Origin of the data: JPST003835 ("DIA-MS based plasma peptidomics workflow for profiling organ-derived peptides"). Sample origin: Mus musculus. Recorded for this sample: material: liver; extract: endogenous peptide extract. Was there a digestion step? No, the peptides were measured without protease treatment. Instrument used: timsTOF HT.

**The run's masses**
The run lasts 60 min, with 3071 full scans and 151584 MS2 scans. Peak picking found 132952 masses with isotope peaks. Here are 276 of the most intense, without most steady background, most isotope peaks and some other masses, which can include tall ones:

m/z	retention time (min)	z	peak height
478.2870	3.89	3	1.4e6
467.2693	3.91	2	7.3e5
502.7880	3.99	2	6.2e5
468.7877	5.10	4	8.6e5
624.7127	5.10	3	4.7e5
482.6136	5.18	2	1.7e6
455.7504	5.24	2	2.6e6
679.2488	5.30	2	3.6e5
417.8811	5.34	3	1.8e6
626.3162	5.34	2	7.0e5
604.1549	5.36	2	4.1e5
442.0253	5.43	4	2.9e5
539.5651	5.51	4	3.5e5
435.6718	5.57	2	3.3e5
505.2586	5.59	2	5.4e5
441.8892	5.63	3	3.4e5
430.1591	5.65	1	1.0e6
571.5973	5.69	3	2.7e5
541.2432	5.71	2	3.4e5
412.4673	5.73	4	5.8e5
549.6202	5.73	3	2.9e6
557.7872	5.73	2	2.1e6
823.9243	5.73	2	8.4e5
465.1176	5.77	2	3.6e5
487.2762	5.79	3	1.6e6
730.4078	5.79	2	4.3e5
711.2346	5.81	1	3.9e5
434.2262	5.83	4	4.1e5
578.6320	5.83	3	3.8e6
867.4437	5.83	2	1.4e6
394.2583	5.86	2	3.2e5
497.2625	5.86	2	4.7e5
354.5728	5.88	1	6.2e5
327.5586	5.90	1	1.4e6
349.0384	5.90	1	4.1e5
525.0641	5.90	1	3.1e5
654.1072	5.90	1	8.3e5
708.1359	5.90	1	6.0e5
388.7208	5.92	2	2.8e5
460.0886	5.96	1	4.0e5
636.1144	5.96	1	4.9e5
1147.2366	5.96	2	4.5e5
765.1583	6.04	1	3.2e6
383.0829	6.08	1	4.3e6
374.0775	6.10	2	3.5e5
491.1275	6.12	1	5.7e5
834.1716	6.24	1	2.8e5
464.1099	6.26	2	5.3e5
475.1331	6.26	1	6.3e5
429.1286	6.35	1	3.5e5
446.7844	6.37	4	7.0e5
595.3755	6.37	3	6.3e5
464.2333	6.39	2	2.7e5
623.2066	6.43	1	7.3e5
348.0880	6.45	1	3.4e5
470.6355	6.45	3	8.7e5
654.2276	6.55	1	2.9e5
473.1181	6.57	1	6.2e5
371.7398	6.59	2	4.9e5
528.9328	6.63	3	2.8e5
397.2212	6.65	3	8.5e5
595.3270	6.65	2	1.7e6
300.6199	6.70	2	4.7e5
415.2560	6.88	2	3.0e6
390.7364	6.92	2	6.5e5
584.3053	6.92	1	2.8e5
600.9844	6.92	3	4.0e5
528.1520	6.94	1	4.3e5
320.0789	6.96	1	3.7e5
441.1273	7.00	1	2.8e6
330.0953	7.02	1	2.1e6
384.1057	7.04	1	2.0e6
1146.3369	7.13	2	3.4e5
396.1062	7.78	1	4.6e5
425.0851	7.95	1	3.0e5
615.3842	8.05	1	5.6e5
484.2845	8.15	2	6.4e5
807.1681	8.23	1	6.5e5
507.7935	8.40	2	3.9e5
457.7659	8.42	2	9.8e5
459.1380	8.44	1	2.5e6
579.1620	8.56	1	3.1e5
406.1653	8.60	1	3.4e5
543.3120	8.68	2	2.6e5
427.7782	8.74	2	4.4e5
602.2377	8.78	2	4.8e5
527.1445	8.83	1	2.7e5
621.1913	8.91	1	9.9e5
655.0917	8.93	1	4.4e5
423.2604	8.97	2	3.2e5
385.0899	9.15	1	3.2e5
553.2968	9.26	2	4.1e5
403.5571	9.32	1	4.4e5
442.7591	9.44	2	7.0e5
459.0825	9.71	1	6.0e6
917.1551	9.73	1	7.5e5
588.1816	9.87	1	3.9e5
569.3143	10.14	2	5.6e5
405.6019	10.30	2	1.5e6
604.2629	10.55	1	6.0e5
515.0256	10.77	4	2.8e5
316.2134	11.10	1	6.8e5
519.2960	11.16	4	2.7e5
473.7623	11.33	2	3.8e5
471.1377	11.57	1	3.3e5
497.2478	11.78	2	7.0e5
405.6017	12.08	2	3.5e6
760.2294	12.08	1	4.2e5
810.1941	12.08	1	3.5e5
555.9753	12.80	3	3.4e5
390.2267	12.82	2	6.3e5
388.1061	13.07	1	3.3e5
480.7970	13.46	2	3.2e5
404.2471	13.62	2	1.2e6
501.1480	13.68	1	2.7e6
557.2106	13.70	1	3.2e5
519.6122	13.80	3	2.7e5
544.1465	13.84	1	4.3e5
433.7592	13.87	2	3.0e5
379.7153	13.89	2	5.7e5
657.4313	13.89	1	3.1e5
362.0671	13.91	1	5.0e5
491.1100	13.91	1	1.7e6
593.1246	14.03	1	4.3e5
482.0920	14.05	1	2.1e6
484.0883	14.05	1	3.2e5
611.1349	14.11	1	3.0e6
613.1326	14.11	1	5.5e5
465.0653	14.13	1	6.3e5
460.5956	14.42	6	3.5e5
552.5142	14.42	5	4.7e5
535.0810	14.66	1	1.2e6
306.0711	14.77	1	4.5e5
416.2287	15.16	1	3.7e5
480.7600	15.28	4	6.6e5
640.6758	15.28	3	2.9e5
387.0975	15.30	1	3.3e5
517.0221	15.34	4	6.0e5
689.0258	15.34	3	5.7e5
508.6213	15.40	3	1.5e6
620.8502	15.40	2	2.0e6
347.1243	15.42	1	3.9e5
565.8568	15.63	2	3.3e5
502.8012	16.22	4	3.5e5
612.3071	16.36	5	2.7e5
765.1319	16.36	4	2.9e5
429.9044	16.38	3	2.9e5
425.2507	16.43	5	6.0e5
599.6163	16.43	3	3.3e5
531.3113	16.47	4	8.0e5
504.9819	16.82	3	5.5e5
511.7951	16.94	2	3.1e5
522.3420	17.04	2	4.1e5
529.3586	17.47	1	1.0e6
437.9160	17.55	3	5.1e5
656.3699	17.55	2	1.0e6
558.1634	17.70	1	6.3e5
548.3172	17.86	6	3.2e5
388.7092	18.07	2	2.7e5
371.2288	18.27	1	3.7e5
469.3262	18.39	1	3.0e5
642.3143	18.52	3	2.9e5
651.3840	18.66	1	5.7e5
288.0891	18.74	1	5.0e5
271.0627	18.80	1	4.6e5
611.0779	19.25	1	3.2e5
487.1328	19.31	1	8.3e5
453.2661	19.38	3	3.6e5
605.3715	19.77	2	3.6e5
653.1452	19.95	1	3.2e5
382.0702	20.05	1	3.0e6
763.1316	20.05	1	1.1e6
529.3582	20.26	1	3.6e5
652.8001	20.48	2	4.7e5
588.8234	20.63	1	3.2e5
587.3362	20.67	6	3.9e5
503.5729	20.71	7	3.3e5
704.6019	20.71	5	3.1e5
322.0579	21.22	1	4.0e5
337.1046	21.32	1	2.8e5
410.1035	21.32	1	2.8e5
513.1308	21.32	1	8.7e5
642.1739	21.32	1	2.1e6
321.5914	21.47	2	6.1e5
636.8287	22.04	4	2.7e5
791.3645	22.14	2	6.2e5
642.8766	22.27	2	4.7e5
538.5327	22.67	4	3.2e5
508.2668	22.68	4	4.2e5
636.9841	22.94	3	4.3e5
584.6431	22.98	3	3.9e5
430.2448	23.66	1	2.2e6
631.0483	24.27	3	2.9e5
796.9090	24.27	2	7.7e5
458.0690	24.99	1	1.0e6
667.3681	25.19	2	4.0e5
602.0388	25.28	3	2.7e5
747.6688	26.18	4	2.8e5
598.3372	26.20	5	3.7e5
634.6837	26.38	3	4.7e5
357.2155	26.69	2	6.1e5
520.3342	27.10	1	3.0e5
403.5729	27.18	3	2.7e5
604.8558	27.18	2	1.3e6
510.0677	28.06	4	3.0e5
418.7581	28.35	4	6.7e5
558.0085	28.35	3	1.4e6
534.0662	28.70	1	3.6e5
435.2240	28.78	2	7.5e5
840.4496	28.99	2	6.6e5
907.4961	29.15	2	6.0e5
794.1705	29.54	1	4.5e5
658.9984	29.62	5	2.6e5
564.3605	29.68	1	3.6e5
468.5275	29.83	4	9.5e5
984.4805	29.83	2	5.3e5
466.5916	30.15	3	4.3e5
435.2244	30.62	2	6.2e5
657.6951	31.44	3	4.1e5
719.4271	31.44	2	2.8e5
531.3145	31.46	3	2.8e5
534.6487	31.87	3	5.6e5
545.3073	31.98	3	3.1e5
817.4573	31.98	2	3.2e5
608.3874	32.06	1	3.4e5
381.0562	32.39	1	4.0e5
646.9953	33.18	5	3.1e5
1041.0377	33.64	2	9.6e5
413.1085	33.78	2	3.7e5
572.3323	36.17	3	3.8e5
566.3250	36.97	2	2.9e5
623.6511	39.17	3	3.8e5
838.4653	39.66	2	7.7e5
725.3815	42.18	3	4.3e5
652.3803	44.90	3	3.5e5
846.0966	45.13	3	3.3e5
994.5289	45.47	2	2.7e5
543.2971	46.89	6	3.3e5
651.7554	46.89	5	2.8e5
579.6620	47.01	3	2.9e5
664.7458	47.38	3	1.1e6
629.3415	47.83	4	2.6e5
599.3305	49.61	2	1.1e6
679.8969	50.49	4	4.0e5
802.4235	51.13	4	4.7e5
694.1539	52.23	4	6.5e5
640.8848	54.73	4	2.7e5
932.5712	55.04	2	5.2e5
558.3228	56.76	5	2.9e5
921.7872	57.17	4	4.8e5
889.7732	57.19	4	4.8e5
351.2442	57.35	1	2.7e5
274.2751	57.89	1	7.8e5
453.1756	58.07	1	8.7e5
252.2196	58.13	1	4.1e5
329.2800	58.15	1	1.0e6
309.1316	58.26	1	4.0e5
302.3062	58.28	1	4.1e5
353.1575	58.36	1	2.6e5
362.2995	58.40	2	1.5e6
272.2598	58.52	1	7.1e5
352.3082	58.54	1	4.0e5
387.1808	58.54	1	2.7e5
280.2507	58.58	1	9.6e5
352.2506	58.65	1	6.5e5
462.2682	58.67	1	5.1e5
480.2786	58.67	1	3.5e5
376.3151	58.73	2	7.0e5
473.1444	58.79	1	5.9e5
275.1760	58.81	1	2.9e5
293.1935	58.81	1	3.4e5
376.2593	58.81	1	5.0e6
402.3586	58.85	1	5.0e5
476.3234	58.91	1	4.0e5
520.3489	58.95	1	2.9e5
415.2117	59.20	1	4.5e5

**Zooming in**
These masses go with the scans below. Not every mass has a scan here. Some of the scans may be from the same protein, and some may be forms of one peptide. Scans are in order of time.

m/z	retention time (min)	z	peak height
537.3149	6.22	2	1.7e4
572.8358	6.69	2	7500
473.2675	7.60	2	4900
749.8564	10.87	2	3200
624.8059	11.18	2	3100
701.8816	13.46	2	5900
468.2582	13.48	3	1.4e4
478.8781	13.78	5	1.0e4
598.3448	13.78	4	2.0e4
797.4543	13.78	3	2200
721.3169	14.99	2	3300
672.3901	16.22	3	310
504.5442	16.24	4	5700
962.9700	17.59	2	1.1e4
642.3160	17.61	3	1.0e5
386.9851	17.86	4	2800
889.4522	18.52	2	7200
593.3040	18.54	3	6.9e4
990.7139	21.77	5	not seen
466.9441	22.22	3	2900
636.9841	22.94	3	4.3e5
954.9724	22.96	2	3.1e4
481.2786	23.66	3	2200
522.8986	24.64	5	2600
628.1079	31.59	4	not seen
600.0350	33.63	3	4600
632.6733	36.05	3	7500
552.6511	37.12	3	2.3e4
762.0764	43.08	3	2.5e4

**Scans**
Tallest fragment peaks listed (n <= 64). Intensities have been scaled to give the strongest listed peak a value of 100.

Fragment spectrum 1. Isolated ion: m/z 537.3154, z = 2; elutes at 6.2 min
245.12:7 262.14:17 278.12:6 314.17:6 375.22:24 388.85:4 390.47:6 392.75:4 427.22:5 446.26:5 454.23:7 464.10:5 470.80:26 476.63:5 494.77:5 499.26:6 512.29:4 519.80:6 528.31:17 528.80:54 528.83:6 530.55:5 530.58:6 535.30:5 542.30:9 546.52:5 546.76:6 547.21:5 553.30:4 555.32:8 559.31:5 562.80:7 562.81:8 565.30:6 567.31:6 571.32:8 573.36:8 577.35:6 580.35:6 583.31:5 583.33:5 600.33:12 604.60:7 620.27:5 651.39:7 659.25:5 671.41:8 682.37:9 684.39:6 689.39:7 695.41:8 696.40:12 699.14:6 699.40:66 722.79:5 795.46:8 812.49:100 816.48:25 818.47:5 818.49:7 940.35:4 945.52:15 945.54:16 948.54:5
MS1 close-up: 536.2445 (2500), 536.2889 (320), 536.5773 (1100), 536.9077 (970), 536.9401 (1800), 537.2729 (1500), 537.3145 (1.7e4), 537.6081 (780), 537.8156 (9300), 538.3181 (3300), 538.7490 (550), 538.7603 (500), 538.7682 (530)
Labelled peaks:
- 245.12: y2-17
- 262.14: y2
- 314.17: int(DVV)
- 375.22: y3
- 470.80: b8^2
- 528.31: precursor-18^2
- 528.80: precursor-17^2
- 573.36: y5
- 583.31: b5-17
- 600.33: b5
- 671.41: a6
- 682.37: b6-17
- 699.40: b6
- 795.46: b7-17
- 812.49: b7
- 816.48: y7
- 945.52: y8
Suggested sequence: KEKDVVIKD
Confidence in the match: 0.99
Protein: Leucine-rich PPR motif-containing protein, mitochondrial (Lrpprc, Q6PB66)

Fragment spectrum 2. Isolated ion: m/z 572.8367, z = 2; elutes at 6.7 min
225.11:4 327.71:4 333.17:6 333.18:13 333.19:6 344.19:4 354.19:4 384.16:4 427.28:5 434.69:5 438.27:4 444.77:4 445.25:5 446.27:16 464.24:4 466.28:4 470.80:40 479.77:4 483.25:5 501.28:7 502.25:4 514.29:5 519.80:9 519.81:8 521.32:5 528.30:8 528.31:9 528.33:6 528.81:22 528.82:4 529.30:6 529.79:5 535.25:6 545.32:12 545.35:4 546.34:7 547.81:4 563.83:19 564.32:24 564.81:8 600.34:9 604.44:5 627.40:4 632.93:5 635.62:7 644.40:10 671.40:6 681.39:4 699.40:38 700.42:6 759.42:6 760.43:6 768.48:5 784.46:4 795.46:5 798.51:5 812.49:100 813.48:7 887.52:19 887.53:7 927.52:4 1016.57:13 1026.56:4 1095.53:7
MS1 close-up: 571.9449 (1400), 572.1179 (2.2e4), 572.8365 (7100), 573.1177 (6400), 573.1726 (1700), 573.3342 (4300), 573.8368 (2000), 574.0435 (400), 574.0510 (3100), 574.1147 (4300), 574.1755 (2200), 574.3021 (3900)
Against scan 1, this peptide measures about 71.04 Da heavier. The peaks in common include scan 1's b5, b6, b7 and b8^2. Shifted by that mass: that scan's y2 to 333.18 (y3 here), y3 to 446.27 (y4 here), y5 to 644.40 (y6 here), y7 to 887.52 (y8 here), y8 to 1016.57 (y9 here).
Labelled peaks:
- 333.18: y3
- 446.27: y4
- 470.80: b8^2
- 483.25: b4-18
- 501.28: b4
- 519.80: b9-17^2
- 528.30: y5-17
- 528.31: b9^2
- 545.32: y5
- 563.83: precursor-18^2
- 564.32: precursor-17^2
- 600.34: b5
- 644.40: y6
- 681.39: b6-18
- 699.40: b6
- 759.42: y7
- 795.46: b7-17
- 812.49: b7
- 887.52: y8
- 1016.57: y9
Suggested sequence: KEKDVVIKDA
Confidence in the match: 0.99
Protein: Leucine-rich PPR motif-containing protein, mitochondrial (Lrpprc, Q6PB66)

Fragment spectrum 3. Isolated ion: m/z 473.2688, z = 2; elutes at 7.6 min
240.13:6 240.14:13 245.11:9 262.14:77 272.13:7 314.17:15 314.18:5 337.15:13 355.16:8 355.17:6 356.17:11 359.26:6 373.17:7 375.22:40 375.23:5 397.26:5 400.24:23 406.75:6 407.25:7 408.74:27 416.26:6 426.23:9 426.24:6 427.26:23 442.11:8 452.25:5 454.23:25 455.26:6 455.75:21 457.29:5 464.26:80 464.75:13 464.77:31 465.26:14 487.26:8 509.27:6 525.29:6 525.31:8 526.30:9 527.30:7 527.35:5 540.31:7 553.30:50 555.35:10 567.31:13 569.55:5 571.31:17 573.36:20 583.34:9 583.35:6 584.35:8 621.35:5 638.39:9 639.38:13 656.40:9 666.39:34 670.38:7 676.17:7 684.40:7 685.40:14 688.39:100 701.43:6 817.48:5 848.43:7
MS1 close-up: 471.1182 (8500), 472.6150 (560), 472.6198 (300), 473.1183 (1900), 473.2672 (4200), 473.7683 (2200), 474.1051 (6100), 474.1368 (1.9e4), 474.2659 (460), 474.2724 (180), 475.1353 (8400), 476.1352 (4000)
Compared with scan 1, the neutral mass is about 128.09 Da lighter. Shared peaks include that scan's y2, y3 and y5. Moved by the same mass, divided by the ion's charge: scan 1's b6 to 571.31 (b5 here), b7 to 684.40 (b6 here), b8^2 to 406.75 (b7^2 here), y7 to 688.39 (y6 here).
Labelled peaks:
- 240.13: b2-18
- 245.11: y2-17
- 262.14: y2
- 314.17: int(DVV)
- 355.16: b3-18
- 373.17: b3
- 375.22: y3
- 400.24: y7-17^2
- 406.75: b7^2
- 408.74: y7^2
- 427.26: int(DVVI)
- 454.23: b4-18
- 464.26: precursor-18^2
- 464.75: precursor-17^2
- 553.30: b5-18
- 555.35: y5-18
- 571.31: b5
- 573.36: y5
- 656.40: a6
- 666.39: b6-18
- 670.38: y6-18
- 684.40: b6
- 688.39: y6
Suggested sequence: EKDVVIKD
Confidence in the match: 0.99
Protein: Leucine-rich PPR motif-containing protein, mitochondrial (Lrpprc, Q6PB66)

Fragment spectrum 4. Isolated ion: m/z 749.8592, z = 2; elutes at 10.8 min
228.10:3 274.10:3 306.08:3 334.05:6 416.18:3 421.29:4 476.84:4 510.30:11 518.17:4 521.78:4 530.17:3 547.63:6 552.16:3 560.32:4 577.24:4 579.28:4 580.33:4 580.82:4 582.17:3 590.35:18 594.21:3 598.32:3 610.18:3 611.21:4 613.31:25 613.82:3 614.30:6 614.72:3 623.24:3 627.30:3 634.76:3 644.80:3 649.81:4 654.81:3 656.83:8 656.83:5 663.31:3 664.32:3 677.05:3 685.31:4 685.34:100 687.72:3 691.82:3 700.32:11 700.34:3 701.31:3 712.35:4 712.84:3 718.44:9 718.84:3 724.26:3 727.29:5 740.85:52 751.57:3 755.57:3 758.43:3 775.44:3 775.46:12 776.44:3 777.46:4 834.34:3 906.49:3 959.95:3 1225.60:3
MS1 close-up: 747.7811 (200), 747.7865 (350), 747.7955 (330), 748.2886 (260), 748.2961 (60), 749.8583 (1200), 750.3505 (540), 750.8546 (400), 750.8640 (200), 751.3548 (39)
Labelled peaks: none
Suggested sequence: none found

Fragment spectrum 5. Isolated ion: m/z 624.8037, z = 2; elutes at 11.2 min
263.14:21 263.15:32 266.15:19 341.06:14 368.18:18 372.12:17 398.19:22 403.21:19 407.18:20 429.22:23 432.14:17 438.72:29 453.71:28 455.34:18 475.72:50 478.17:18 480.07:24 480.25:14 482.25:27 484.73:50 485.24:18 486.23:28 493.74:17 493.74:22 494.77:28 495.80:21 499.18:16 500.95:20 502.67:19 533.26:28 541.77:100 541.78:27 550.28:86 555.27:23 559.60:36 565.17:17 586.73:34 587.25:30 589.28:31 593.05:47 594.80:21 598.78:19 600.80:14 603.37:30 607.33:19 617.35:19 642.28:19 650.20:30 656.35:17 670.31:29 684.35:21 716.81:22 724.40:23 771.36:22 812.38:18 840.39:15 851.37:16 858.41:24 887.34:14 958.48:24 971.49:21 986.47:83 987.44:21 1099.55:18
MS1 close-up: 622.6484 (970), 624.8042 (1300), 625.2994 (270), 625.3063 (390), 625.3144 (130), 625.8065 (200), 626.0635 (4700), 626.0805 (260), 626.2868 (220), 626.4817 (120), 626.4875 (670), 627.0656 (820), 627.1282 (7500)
Labelled peaks:
- 263.14: y2
- 484.73: b10-18^2
- 493.74: b10^2
- 541.77: b11-17^2
- 550.28: b11^2
- 656.35: a7
- 684.35: b7
- 771.36: b8
- 840.39: b9-18
- 858.41: b9
- 986.47: b10
- 1099.55: b11
Suggested sequence: GTSRPQGSSQLM
Confidence in the match: 0.90
Protein: ELL-associated factor 1 (Eaf1, Q9D4C5)

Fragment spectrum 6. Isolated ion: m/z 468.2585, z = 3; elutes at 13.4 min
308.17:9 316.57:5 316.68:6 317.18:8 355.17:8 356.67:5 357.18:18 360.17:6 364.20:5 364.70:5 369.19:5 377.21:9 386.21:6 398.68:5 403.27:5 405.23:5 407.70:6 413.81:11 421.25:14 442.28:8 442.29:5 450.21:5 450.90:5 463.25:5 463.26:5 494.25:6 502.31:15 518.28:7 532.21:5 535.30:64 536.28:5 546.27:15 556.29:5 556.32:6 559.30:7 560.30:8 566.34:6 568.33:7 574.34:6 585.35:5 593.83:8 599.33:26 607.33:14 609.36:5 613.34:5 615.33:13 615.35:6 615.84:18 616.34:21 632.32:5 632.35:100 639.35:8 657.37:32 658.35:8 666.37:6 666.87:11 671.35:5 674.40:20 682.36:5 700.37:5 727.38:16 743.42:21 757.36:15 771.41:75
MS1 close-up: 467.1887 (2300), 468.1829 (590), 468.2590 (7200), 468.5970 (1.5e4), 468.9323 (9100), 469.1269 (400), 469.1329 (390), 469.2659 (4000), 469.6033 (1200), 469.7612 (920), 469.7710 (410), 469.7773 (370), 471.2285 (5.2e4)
Labelled peaks:
- 308.17: y5-17^2
- 316.68: y5^2
- 377.21: b7-18^2
- 386.21: b7^2
- 421.25: y3
- 442.28: b4
- 518.28: y4-17
- 535.30: y4
- 556.29: b10-18^2
- 556.32: b5
- 559.30: y9^2
- 607.33: y10-17^2
- 615.33: y5-17
- 615.84: y10^2
- 616.34: y10^2 isotope
- 632.35: y5
- 639.35: b6-18
- 657.37: b6
- 666.37: y11^2
- 743.42: a7
- 771.41: b7
Suggested sequence: ATLRNTNPNFVR
Confidence in the match: 0.99
Protein: Myosin-9 (Myh9, Q8VDD5) (or a close relative)

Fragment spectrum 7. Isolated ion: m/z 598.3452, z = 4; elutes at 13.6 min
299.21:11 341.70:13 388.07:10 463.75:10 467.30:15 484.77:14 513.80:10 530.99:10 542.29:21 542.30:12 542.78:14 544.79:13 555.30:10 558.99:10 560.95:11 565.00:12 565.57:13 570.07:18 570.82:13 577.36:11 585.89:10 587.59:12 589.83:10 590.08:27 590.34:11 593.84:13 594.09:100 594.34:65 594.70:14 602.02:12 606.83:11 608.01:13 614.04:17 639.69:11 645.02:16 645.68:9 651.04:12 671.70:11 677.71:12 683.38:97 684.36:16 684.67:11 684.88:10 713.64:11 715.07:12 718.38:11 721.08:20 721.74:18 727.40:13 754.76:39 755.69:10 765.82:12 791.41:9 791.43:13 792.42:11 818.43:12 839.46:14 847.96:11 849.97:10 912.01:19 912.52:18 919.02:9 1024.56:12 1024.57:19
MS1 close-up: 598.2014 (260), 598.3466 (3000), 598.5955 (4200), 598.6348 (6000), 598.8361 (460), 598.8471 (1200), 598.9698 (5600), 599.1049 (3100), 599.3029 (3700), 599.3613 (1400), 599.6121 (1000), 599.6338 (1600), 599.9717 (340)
Labelled peaks:
- 299.21: int(LKG)
- 341.70: y5^2
- 467.30: int(LPQK)
- 542.29: y9^2
- 593.84: precursor-18^4
- 594.09: precursor-17^4
- 594.34: precursor-17^4 isotope
- 651.04: y16^3
- 683.38: y17^3
- 718.38: y12-18^2
- 721.08: y18^3
- 727.40: y12^2
- 754.76: y19^3
- 791.41: y13^2
- 839.46: y14-17^2
- 847.96: y14^2
- 912.01: y15^2
- 1024.56: y17^2
Suggested sequence: KTLPQKIQELKGSQERHKEL
Confidence in the match: 0.85
Also possible: other [0.15]
Protein: Pyrethroid hydrolase Ces2e (Ces2e, Q8BK48)

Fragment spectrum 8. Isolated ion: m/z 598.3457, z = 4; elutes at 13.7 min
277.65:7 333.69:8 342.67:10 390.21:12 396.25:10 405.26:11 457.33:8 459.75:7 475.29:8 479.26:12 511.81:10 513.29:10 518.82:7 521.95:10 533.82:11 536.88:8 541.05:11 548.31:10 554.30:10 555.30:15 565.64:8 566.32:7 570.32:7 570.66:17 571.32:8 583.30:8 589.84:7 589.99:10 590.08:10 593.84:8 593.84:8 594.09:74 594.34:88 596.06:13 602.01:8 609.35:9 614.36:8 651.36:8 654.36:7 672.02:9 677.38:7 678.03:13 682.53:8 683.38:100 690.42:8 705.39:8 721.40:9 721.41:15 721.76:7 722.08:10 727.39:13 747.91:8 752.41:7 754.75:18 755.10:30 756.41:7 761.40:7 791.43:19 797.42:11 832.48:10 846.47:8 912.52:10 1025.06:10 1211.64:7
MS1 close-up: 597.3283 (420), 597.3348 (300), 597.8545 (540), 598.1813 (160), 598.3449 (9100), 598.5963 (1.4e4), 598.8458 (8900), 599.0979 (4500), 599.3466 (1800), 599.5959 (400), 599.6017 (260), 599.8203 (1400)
Labelled peaks:
- 277.65: y4^2
- 390.21: y6-18^2
- 396.25: b7-18^2
- 405.26: b7^2
- 533.82: b9^2
- 541.05: y18^4
- 554.30: y4
- 565.64: y14^3
- 570.32: b15^3
- 593.84: precursor-18^4
- 594.09: precursor-17^4
- 594.34: precursor-17^4 isotope
- 654.36: y11-17^2
- 683.38: y17^3
- 727.39: y12^2
- 754.75: y19^3
- 791.43: y13^2
- 797.42: y6
- 846.47: b15-17^2
- 1211.64: y10
Suggested sequence: KTLPQKIQELKASQDKHREL
Confidence in the match: 0.99
Protein: Acylcarnitine hydrolase (Ces2c, Q91WG0)

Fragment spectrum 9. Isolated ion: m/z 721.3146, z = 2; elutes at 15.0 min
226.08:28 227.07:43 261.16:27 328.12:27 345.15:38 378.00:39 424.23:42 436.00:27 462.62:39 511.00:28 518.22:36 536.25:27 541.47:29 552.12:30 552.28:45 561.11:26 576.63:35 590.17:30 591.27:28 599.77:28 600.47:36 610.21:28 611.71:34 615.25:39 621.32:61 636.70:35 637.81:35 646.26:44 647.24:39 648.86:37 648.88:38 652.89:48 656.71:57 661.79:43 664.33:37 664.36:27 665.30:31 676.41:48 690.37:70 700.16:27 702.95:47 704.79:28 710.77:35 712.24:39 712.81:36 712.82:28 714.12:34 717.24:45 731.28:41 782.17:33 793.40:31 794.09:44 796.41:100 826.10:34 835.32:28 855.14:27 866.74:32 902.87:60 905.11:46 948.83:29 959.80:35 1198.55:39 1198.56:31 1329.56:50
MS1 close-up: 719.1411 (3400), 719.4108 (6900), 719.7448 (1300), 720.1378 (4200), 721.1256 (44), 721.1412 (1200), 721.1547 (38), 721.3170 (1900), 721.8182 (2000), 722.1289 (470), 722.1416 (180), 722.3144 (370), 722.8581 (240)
Labelled peaks:
- 226.08: b2-18
- 227.07: b2-17
- 261.16: y2
- 328.12: b3-17
- 345.15: b3
- 424.23: y3
- 552.28: y4
- 591.27: y10-17^2
- 599.77: y10^2
- 712.81: precursor-17^2
- 796.41: y6
- 1198.55: y10
Suggested sequence: NETGDEPFQYKN
Confidence in the match: 0.99
Protein: Glutamine synthetase (Glul, P15105)

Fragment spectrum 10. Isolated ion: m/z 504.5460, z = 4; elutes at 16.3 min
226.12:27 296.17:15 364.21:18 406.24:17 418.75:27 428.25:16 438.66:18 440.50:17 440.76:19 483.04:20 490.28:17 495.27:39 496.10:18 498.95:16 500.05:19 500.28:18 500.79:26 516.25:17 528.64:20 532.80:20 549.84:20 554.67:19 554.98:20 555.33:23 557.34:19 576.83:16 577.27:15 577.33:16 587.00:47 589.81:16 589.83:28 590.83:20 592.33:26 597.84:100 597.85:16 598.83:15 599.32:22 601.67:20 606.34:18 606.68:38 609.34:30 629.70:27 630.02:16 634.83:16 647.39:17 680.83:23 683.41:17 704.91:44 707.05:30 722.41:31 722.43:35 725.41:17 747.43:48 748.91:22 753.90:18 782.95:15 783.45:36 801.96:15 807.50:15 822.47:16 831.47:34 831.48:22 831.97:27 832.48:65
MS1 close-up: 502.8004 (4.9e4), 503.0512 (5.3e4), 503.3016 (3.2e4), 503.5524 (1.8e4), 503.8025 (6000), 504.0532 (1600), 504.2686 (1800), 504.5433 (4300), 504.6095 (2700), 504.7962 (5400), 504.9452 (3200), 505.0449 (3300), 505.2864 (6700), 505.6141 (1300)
Labelled peaks:
- 296.17: b7-18^2
- 500.28: precursor-17^4
- 528.64: b15^3
- 587.00: y15^3
- 597.84: y9^2
- 609.34: b7
- 629.70: y17^3
- 722.43: b8
- 747.43: y12^2
- 782.95: y13^2
- 783.45: b15-18^2
- 822.47: y14-18^2
- 831.47: y14^2
Suggested sequence: KAGPPASIVPLMRQHRTR
Confidence in the match: 0.90
Protein: Serine/threonine-protein kinase PAK 4 (Pak4, Q8BTW9)

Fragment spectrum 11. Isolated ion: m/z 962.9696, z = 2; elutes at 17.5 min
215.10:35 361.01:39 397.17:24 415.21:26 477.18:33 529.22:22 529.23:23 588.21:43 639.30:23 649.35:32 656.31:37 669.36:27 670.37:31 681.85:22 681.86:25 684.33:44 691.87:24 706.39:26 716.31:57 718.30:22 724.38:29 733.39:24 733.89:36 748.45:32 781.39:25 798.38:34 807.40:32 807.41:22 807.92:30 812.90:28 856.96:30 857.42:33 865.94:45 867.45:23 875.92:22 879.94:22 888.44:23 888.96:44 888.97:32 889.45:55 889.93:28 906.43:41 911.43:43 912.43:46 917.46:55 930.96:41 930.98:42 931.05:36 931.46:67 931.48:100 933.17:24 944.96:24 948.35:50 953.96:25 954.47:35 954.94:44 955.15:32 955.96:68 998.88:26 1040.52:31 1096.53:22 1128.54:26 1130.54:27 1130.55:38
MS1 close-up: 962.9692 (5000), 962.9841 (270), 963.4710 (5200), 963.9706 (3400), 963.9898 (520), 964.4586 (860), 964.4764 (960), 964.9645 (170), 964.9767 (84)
Labelled peaks:
- 215.10: b2
- 529.22: b6-18
- 588.21: y4
- 669.36: b13^2
- 716.31: y5
- 724.38: b14-18^2
- 733.39: b14^2
- 733.89: b14^2 isotope
- 798.38: b15-17^2
- 879.94: b16-17^2
- 888.44: b16^2
- 906.43: y16^2
- 911.43: b9
- 912.43: b9 isotope
- 930.96: precursor-64^2
- 931.46: precursor-64^2 isotope
- 953.96: precursor-18^2
- 954.47: precursor-17^2
- 1096.53: b11
- 1128.54: y9
Suggested sequence: [Acetyl]-ATSASSHLNKGIKQM[Oxidation]YM
Confidence in the match: 0.98
Protein: Glutamine synthetase (Glul, P15105)

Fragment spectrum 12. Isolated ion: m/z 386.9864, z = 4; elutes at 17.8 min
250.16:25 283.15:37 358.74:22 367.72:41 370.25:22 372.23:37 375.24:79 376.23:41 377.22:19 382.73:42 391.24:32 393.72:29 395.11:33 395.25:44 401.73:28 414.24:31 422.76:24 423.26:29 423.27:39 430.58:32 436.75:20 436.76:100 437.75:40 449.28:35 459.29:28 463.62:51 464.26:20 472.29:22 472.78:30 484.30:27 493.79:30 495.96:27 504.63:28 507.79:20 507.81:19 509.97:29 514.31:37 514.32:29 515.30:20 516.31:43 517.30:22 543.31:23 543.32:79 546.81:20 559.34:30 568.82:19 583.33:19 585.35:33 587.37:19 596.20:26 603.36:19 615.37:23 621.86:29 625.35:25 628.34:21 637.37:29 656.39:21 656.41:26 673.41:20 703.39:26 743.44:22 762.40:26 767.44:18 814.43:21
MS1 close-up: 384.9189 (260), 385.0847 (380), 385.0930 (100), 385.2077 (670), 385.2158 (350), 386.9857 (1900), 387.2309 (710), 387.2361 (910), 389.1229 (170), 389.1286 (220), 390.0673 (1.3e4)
Labelled peaks:
- 372.23: b6^2
- 375.24: y3
- 382.73: precursor-17^4
- 395.25: b3-17
- 401.73: y7^2
- 430.58: y11^3
- 436.76: b7^2
- 493.79: y9^2
- 507.79: b9^2
- 514.31: y4-17
- 559.34: b4
- 585.35: y5-17
- 656.39: y6-17
- 673.41: y6
Suggested sequence: RVRFLAEAARSLR
Confidence in the match: 0.99
Protein: E3 ubiquitin-protein ligase HECTD3 (Hectd3, Q3U487)

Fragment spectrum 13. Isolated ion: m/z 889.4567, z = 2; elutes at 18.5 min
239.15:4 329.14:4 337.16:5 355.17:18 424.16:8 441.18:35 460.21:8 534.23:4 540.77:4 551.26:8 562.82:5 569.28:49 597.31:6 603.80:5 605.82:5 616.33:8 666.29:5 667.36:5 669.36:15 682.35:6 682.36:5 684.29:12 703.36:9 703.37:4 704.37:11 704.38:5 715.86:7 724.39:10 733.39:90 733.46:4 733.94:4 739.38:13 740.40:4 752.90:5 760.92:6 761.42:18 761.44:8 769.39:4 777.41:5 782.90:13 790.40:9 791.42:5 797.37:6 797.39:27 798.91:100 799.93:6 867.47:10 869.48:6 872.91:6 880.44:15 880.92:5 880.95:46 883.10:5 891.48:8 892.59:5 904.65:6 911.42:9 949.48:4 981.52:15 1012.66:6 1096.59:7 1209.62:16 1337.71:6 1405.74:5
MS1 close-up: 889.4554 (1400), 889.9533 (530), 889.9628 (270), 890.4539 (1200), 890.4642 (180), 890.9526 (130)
Relative to scan 11, this peptide measures about 147.03 Da lighter. The peaks in common include scan 11's b9, b13^2 and b14^2. Moved by the same mass: scan 11's y4 to 441.18 (y3 here), y5 to 569.28 (y4 here), y9 to 981.52 (y8 here).
Labelled peaks:
- 355.17: b4-18
- 424.16: y3-17
- 441.18: y3
- 460.21: b5
- 569.28: y4
- 616.33: y10^2
- 666.29: b7-18
- 669.36: b13^2
- 682.36: y5
- 684.29: b7
- 703.36: y12^2
- 724.39: b14-18^2
- 733.39: b14^2
- 739.38: y6
- 790.40: b15-17^2
- 797.37: b8
- 798.91: b15^2
- 867.47: y7
- 880.44: precursor-18^2
- 880.95: precursor-17^2
- 911.42: b9
- 981.52: y8
- 1209.62: b12
- 1337.71: b13
- 1405.74: y12
Suggested sequence: [Acetyl]-ATSASSHLNKGIKQMY
Confidence in the match: 0.99
Protein: Glutamine synthetase (Glul, P15105)

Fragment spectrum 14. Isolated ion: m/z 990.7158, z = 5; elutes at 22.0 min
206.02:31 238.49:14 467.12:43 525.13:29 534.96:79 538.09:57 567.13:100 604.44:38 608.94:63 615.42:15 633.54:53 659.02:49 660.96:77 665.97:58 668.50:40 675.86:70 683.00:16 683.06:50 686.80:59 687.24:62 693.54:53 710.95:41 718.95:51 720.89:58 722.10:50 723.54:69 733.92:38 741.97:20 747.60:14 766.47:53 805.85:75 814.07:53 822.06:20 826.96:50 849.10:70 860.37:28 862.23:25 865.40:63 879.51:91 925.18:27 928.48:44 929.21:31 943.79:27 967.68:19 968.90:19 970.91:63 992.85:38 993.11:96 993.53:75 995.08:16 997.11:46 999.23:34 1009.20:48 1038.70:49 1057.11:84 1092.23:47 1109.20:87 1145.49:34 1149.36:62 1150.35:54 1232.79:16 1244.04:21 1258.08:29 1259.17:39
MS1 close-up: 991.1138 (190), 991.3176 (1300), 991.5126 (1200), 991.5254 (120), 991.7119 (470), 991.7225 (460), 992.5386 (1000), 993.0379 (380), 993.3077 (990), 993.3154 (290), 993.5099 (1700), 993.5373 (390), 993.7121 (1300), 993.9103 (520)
Labelled peaks: none
Suggested sequence: unidentified

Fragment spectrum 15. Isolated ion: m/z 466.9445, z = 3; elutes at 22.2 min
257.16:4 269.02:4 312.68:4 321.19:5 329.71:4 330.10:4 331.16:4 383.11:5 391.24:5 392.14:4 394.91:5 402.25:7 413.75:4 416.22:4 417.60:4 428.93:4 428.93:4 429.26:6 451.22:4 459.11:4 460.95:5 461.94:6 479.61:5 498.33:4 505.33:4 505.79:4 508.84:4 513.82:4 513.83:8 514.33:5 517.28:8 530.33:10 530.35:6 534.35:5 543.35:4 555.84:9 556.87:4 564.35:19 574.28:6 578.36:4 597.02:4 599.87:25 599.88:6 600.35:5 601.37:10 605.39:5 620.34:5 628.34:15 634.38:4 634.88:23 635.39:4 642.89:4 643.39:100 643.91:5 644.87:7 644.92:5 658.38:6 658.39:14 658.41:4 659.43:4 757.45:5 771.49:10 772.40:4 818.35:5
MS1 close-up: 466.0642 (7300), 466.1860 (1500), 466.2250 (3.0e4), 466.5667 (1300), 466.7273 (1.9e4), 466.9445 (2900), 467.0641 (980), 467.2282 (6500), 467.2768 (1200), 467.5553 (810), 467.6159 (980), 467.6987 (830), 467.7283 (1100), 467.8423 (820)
Labelled peaks:
- 257.16: y4-17^2
- 321.19: y5-17^2
- 329.71: y5^2
- 402.25: y3
- 429.26: y11^3
- 460.95: precursor-18^3
- 513.83: y8^2
- 530.35: y4
- 555.84: b10^2
- 564.35: y9^2
- 599.87: y10^2
- 600.35: a6
- 628.34: b6
- 634.38: y11-18^2
- 634.88: y11-17^2
- 643.39: y11^2
- 658.39: y5
- 771.49: y6
Suggested sequence: [Acetyl]-ASATRVIQKLRN
Confidence in the match: 0.99
Protein: NADH dehydrogenase [ubiquinone] 1 alpha subcomplex subunit 7 (Ndufa7, Q9Z1P6)

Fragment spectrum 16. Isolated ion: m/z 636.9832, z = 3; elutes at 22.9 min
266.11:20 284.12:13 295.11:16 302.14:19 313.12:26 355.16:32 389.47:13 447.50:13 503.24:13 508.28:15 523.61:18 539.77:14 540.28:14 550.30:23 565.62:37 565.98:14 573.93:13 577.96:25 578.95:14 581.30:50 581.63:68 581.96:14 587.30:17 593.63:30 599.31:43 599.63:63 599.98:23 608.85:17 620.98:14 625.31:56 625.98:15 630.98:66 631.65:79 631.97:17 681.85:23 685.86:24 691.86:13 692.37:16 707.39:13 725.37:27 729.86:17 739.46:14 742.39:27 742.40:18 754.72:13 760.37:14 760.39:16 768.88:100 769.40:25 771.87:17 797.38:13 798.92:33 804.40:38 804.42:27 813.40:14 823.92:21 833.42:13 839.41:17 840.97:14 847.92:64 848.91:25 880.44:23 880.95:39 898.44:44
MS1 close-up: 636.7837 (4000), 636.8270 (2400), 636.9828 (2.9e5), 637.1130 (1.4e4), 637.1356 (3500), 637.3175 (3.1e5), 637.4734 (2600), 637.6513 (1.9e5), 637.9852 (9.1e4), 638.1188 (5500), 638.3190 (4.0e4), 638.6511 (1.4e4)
Relative to scan 13, the neutral mass is about 131.03 Da heavier. Recurring here: that scan's b8 and b15^2. Moved by the same mass, divided by the ion's charge: that scan's y5 to 813.40 (y6 here), y10^2 to 681.85 (y11^2 here), y12^2 to 768.88 (y13^2 here).
Labelled peaks:
- 284.12: b3-18
- 302.14: b3
- 313.12: y2
- 355.16: b4-18
- 539.77: b11-18^2
- 565.62: y15^3
- 630.98: precursor-18^3
- 681.85: y11^2
- 725.37: y12^2
- 760.37: y13-17^2
- 768.88: y13^2
- 797.38: b8
- 798.92: b15^2
- 804.40: y14^2
- 813.40: y6
- 839.41: y15-17^2
- 847.92: y15^2
- 880.44: b16^2
- 898.44: y16^2
Suggested sequence: [Acetyl]-ATSASSHLNKGIKQMYM
Confidence in the match: 0.99
Protein: Glutamine synthetase (Glul, P15105)

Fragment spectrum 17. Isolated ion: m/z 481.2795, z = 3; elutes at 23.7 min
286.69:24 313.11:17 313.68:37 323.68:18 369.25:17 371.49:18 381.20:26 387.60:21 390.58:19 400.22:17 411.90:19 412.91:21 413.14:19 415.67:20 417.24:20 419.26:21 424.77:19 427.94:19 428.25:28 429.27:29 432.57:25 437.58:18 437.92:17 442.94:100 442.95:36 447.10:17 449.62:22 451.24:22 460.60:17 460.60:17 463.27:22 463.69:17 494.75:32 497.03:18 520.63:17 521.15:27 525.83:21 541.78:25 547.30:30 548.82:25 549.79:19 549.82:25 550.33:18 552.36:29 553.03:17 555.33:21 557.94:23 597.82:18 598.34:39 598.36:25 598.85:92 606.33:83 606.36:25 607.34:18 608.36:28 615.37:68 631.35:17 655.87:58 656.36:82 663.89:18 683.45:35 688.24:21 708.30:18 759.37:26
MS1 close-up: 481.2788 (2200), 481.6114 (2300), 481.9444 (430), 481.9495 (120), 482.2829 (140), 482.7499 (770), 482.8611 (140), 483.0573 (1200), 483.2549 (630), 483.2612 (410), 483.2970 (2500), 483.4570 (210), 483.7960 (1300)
Labelled peaks:
- 313.68: b5-18^2
- 442.94: y11^3
- 547.30: int(FRKD)
- 549.79: b9^2
- 597.82: b10-17^2
- 606.33: b10^2
- 606.36: y10-18^2
- 615.37: y10^2
- 655.87: b11^2
- 656.36: b11^2 isotope
- 663.89: y11^2
- 683.45: y6
- 759.37: b6
Suggested sequence: DPFRKDPNKLVL
Confidence in the match: 0.99
Protein: Glutamine synthetase (Glul, P15105)

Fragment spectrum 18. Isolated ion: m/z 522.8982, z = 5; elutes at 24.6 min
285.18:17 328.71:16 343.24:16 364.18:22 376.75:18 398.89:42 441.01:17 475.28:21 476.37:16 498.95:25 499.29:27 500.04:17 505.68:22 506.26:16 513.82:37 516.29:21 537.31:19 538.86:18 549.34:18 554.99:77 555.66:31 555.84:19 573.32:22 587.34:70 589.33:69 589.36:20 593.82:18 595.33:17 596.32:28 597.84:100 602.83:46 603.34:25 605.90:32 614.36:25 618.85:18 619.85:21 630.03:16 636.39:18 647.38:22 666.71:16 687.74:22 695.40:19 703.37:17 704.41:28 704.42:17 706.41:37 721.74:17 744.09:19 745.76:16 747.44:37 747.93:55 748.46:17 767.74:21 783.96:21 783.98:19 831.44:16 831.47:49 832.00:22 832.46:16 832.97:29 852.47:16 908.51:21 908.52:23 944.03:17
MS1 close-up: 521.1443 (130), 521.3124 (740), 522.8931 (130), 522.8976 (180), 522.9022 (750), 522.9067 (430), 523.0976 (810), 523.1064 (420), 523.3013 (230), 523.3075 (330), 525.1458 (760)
Against scan 10, this peptide measures about 595.30 Da heavier. The peaks in common include scan 10's y9^2, y12^2 and y14^2.
Labelled peaks:
- 364.18: b3-18
- 398.89: y9^3
- 589.33: y9-17^2
- 593.82: b12-18^2
- 596.32: b5
- 597.84: y9^2
- 602.83: b12^2
- 647.38: y10^2
- 695.40: y11-17^2
- 706.41: b6-18
- 747.44: y12^2
- 831.47: y14^2
- 852.47: b8
- 908.51: y16^2
- 944.03: y17^2
Suggested sequence: HPFLTKAGPPASIVPLMRQHRTR
Confidence in the match: 0.90
Protein: Serine/threonine-protein kinase PAK 4 (Pak4, Q8BTW9)

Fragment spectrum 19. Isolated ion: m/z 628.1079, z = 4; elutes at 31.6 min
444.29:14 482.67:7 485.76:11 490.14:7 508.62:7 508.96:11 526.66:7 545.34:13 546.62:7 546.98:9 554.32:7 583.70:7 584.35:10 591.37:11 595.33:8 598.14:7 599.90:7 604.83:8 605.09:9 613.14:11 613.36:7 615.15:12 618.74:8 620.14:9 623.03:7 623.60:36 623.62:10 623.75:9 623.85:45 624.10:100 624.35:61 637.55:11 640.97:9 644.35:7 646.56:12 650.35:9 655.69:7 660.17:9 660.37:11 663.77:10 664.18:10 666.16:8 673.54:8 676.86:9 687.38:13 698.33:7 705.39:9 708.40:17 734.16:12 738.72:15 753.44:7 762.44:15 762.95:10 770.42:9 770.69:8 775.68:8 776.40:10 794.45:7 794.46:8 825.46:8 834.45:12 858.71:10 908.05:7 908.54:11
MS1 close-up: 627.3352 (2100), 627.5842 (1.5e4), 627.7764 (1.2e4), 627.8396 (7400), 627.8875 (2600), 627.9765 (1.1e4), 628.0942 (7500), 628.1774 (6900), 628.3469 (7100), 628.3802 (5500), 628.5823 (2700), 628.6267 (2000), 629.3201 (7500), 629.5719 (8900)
Labelled peaks:
- 444.29: y4
- 485.76: y8^2
- 508.62: y13^3
- 508.96: y13^3 isotope
- 545.34: y5
- 623.60: precursor-18^4
- 623.85: precursor-17^4
- 624.10: precursor-17^4 isotope
- 624.35: precursor-17^4 2nd isotope
- 655.69: b16^3
- 705.39: b12-17^2
- 708.40: y6
- 762.44: y13^2
- 794.45: y20^3
Suggested sequence: QTMLRIKDPKKSLDFYTRVLG
Confidence in the match: 0.90
Protein: Lactoylglutathione lyase (Glo1, Q9CPU0)

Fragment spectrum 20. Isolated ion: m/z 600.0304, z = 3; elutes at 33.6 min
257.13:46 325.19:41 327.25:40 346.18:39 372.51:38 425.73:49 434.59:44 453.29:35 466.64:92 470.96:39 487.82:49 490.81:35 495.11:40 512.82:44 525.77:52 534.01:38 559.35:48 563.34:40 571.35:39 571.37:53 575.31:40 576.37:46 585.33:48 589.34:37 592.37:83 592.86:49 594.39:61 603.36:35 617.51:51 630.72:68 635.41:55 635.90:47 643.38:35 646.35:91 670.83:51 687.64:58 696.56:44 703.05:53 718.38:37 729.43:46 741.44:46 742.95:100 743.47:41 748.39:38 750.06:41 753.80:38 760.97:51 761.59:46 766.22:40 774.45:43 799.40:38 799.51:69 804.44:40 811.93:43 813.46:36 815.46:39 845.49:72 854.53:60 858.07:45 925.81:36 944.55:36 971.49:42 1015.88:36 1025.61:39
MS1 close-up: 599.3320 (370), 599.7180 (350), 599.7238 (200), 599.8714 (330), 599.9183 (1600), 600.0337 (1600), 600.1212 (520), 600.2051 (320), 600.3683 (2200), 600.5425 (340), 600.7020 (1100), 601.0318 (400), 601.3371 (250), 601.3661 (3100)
Labelled peaks:
- 512.82: b10^2
- 575.31: y5
- 635.41: y12^2
- 646.35: y6
- 741.44: b7
- 742.95: y14^2
- 760.97: b15-17^2
- 774.45: y7
- 799.51: y15^2
- 845.49: y8
- 854.53: b8
- 944.55: y9
Suggested sequence: AELSKLVIVAKAARSEL
Confidence in the match: 0.99
Protein: Myeloid-derived growth factor (Mydgf, Q9CPT4)

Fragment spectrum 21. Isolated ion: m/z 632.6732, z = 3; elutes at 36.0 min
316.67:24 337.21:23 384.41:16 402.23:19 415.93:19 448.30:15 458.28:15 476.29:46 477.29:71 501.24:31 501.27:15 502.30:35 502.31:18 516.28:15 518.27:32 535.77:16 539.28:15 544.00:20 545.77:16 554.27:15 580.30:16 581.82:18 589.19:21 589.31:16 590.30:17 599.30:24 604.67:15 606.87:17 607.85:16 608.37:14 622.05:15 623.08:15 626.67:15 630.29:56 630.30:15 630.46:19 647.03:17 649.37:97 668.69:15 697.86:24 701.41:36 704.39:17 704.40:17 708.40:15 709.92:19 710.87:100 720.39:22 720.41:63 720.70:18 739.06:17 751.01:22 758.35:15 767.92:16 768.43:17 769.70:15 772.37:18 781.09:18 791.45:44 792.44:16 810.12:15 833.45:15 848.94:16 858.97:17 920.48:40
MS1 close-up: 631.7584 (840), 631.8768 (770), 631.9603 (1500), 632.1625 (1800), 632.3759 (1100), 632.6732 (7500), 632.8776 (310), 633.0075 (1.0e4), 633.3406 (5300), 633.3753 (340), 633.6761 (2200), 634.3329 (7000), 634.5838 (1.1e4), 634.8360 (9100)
Labelled peaks:
- 316.67: y6-17^2
- 458.28: b4-18
- 476.29: b4
- 502.30: y5
- 580.30: b10-17^2
- 589.31: y11-18^2
- 626.67: precursor-18^3
- 649.37: y6
- 697.86: b12^2
- 701.41: b6
- 710.87: y13^2
- 720.41: y7
- 791.45: y8
- 920.48: y9
Suggested sequence: KTFVPQFQEAAFANGKL
Confidence in the match: 0.90
Protein: BRISC and BRCA1-A complex member 2 (Babam2, Q8K3W0)

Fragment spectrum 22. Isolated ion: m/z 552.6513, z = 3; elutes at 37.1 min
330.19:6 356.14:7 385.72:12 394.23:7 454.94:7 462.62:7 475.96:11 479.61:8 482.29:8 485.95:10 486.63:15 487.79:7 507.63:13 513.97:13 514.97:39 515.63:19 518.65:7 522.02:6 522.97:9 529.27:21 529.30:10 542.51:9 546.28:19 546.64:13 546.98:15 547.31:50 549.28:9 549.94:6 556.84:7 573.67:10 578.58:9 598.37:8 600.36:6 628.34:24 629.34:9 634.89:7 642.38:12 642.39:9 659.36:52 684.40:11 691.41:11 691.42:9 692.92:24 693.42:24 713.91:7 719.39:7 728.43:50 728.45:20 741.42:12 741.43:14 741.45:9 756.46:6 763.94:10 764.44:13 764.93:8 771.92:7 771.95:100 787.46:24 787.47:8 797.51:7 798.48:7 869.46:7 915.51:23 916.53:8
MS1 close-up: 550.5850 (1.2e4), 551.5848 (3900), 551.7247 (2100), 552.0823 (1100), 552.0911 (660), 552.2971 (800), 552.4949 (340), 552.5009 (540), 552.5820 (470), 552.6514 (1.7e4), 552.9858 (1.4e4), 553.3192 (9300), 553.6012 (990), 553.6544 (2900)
Against scan 15, the neutral mass is about 257.12 Da heavier. Shared peaks include scan 15's b6. Shifted by that mass, divided by the ion's charge: scan 15's y3 to 659.36 (y5 here), y4 to 787.46 (y6 here), y5 to 915.51 (y7 here), y8^2 to 642.39 (y10^2 here), y10^2 to 728.43 (y12^2 here).
Labelled peaks:
- 330.19: y5^2
- 385.72: y6-17^2
- 394.23: y6^2
- 514.97: y13^3
- 529.27: b5
- 546.28: y4
- 546.64: precursor-18^3
- 546.98: precursor-18^3 isotope
- 628.34: b6
- 642.39: y10^2
- 659.36: y5
- 684.40: y11-17^2
- 728.43: y12^2
- 741.42: b7
- 771.95: y13^2
- 787.46: y6
- 915.51: y7
Suggested sequence: [Acetyl]-ASATRVIQKLRNWA
Confidence in the match: 0.99
Protein: NADH dehydrogenase [ubiquinone] 1 alpha subcomplex subunit 7 (Ndufa7, Q9Z1P6)

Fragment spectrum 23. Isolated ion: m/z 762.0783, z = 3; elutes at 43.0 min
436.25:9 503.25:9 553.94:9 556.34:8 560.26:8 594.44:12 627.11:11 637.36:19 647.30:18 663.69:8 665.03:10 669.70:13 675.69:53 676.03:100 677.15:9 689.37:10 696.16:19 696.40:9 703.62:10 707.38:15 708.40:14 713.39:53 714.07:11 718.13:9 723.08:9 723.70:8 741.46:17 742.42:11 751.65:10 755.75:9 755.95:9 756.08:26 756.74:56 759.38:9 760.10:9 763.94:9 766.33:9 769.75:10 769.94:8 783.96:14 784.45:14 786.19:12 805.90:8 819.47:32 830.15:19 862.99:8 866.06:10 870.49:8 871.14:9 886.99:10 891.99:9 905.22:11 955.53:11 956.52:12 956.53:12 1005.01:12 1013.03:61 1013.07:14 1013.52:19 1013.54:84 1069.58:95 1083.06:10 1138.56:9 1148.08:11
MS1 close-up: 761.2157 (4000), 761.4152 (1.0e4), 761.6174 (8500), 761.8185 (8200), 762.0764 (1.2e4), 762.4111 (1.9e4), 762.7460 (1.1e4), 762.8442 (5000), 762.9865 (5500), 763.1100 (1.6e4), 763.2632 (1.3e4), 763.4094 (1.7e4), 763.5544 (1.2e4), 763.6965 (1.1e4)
Labelled peaks:
- 503.25: y4
- 560.26: y5
- 647.30: y6
- 756.08: precursor-18^3
- 783.96: b13^2
- 819.47: b14^2
- 862.99: b15^2
- 955.53: b17^2
- 956.53: y16^2
- 1013.03: b18^2
- 1013.54: b18^2 isotope
- 1069.58: b19^2
Suggested sequence: [Acetyl]-ASATRVIQKLRNWASGQDLQ
Confidence in the match: 0.90
Protein: NADH dehydrogenase [ubiquinone] 1 alpha subcomplex subunit 7 (Ndufa7, Q9Z1P6)

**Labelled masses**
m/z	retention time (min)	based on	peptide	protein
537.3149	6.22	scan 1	KEKDVVIKD	Lrpprc
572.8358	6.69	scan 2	KEKDVVIKDA	Lrpprc
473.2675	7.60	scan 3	EKDVVIKD	Lrpprc
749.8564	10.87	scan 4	unlabelled	-
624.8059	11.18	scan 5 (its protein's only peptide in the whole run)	GTSRPQGSSQLM	Eaf1 (rests on one peptide)
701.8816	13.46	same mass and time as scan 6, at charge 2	ATLRNTNPNFVR	Myh9 (or a close relative)
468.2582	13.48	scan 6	ATLRNTNPNFVR	Myh9 (or a close relative)
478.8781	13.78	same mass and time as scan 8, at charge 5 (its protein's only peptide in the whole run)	KTLPQKIQELKASQDKHREL	Ces2c (rests on one peptide)
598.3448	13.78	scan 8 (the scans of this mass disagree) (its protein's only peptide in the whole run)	KTLPQKIQELKASQDKHREL	Ces2c (rests on one peptide)
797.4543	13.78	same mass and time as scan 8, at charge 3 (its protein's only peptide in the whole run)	KTLPQKIQELKASQDKHREL	Ces2c (rests on one peptide)
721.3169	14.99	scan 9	NETGDEPFQYKN	Glul
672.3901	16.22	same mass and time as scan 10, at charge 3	KAGPPASIVPLMRQHRTR	Pak4
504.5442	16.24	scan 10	KAGPPASIVPLMRQHRTR	Pak4
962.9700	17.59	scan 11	[Acetyl]-ATSASSHLNKGIKQM[Oxidation]YM	Glul
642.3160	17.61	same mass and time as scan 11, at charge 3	[Acetyl]-ATSASSHLNKGIKQM[Oxidation]YM	Glul
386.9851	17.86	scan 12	RVRFLAEAARSLR	Hectd3
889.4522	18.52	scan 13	[Acetyl]-ATSASSHLNKGIKQMY	Glul
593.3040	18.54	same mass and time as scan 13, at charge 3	[Acetyl]-ATSASSHLNKGIKQMY	Glul
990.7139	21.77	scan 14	unlabelled	-
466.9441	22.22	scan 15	[Acetyl]-ASATRVIQKLRN	Ndufa7
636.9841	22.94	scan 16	[Acetyl]-ATSASSHLNKGIKQMYM	Glul
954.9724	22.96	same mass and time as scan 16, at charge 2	[Acetyl]-ATSASSHLNKGIKQMYM	Glul
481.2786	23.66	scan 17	DPFRKDPNKLVL	Glul
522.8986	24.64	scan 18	HPFLTKAGPPASIVPLMRQHRTR	Pak4
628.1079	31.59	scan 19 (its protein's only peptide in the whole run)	QTMLRIKDPKKSLDFYTRVLG	Glo1 (rests on one peptide)
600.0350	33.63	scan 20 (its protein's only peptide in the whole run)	AELSKLVIVAKAARSEL	Mydgf (rests on one peptide)
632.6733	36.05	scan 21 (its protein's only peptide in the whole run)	KTFVPQFQEAAFANGKL	Babam2 (rests on one peptide)
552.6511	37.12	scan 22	[Acetyl]-ASATRVIQKLRNWA	Ndufa7
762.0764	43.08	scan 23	[Acetyl]-ASATRVIQKLRNWASGQDLQ	Ndufa7

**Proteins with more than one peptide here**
- Scans 1, 2 and 3: 3 peptides of Leucine-rich PPR motif-containing protein, mitochondrial (Lrpprc, Q6PB66). These scans cover residues 774-783 of its 1392 residues.
- Scans 9, 11, 13, 16 and 17: 4 peptides of Glutamine synthetase (Glul, P15105). These scans cover residues 2-18, 87-98 and 362-373 of its 373 residues.
- Scans 10 and 18: 2 peptides of Serine/threonine-protein kinase PAK 4 (Pak4, Q8BTW9). These scans cover residues 571-593 of its 593 residues.
- Scans 15, 22 and 23: 3 peptides of NADH dehydrogenase [ubiquinone] 1 alpha subcomplex subunit 7 (Ndufa7, Q9Z1P6). These scans cover residues 2-21 of its 113 residues.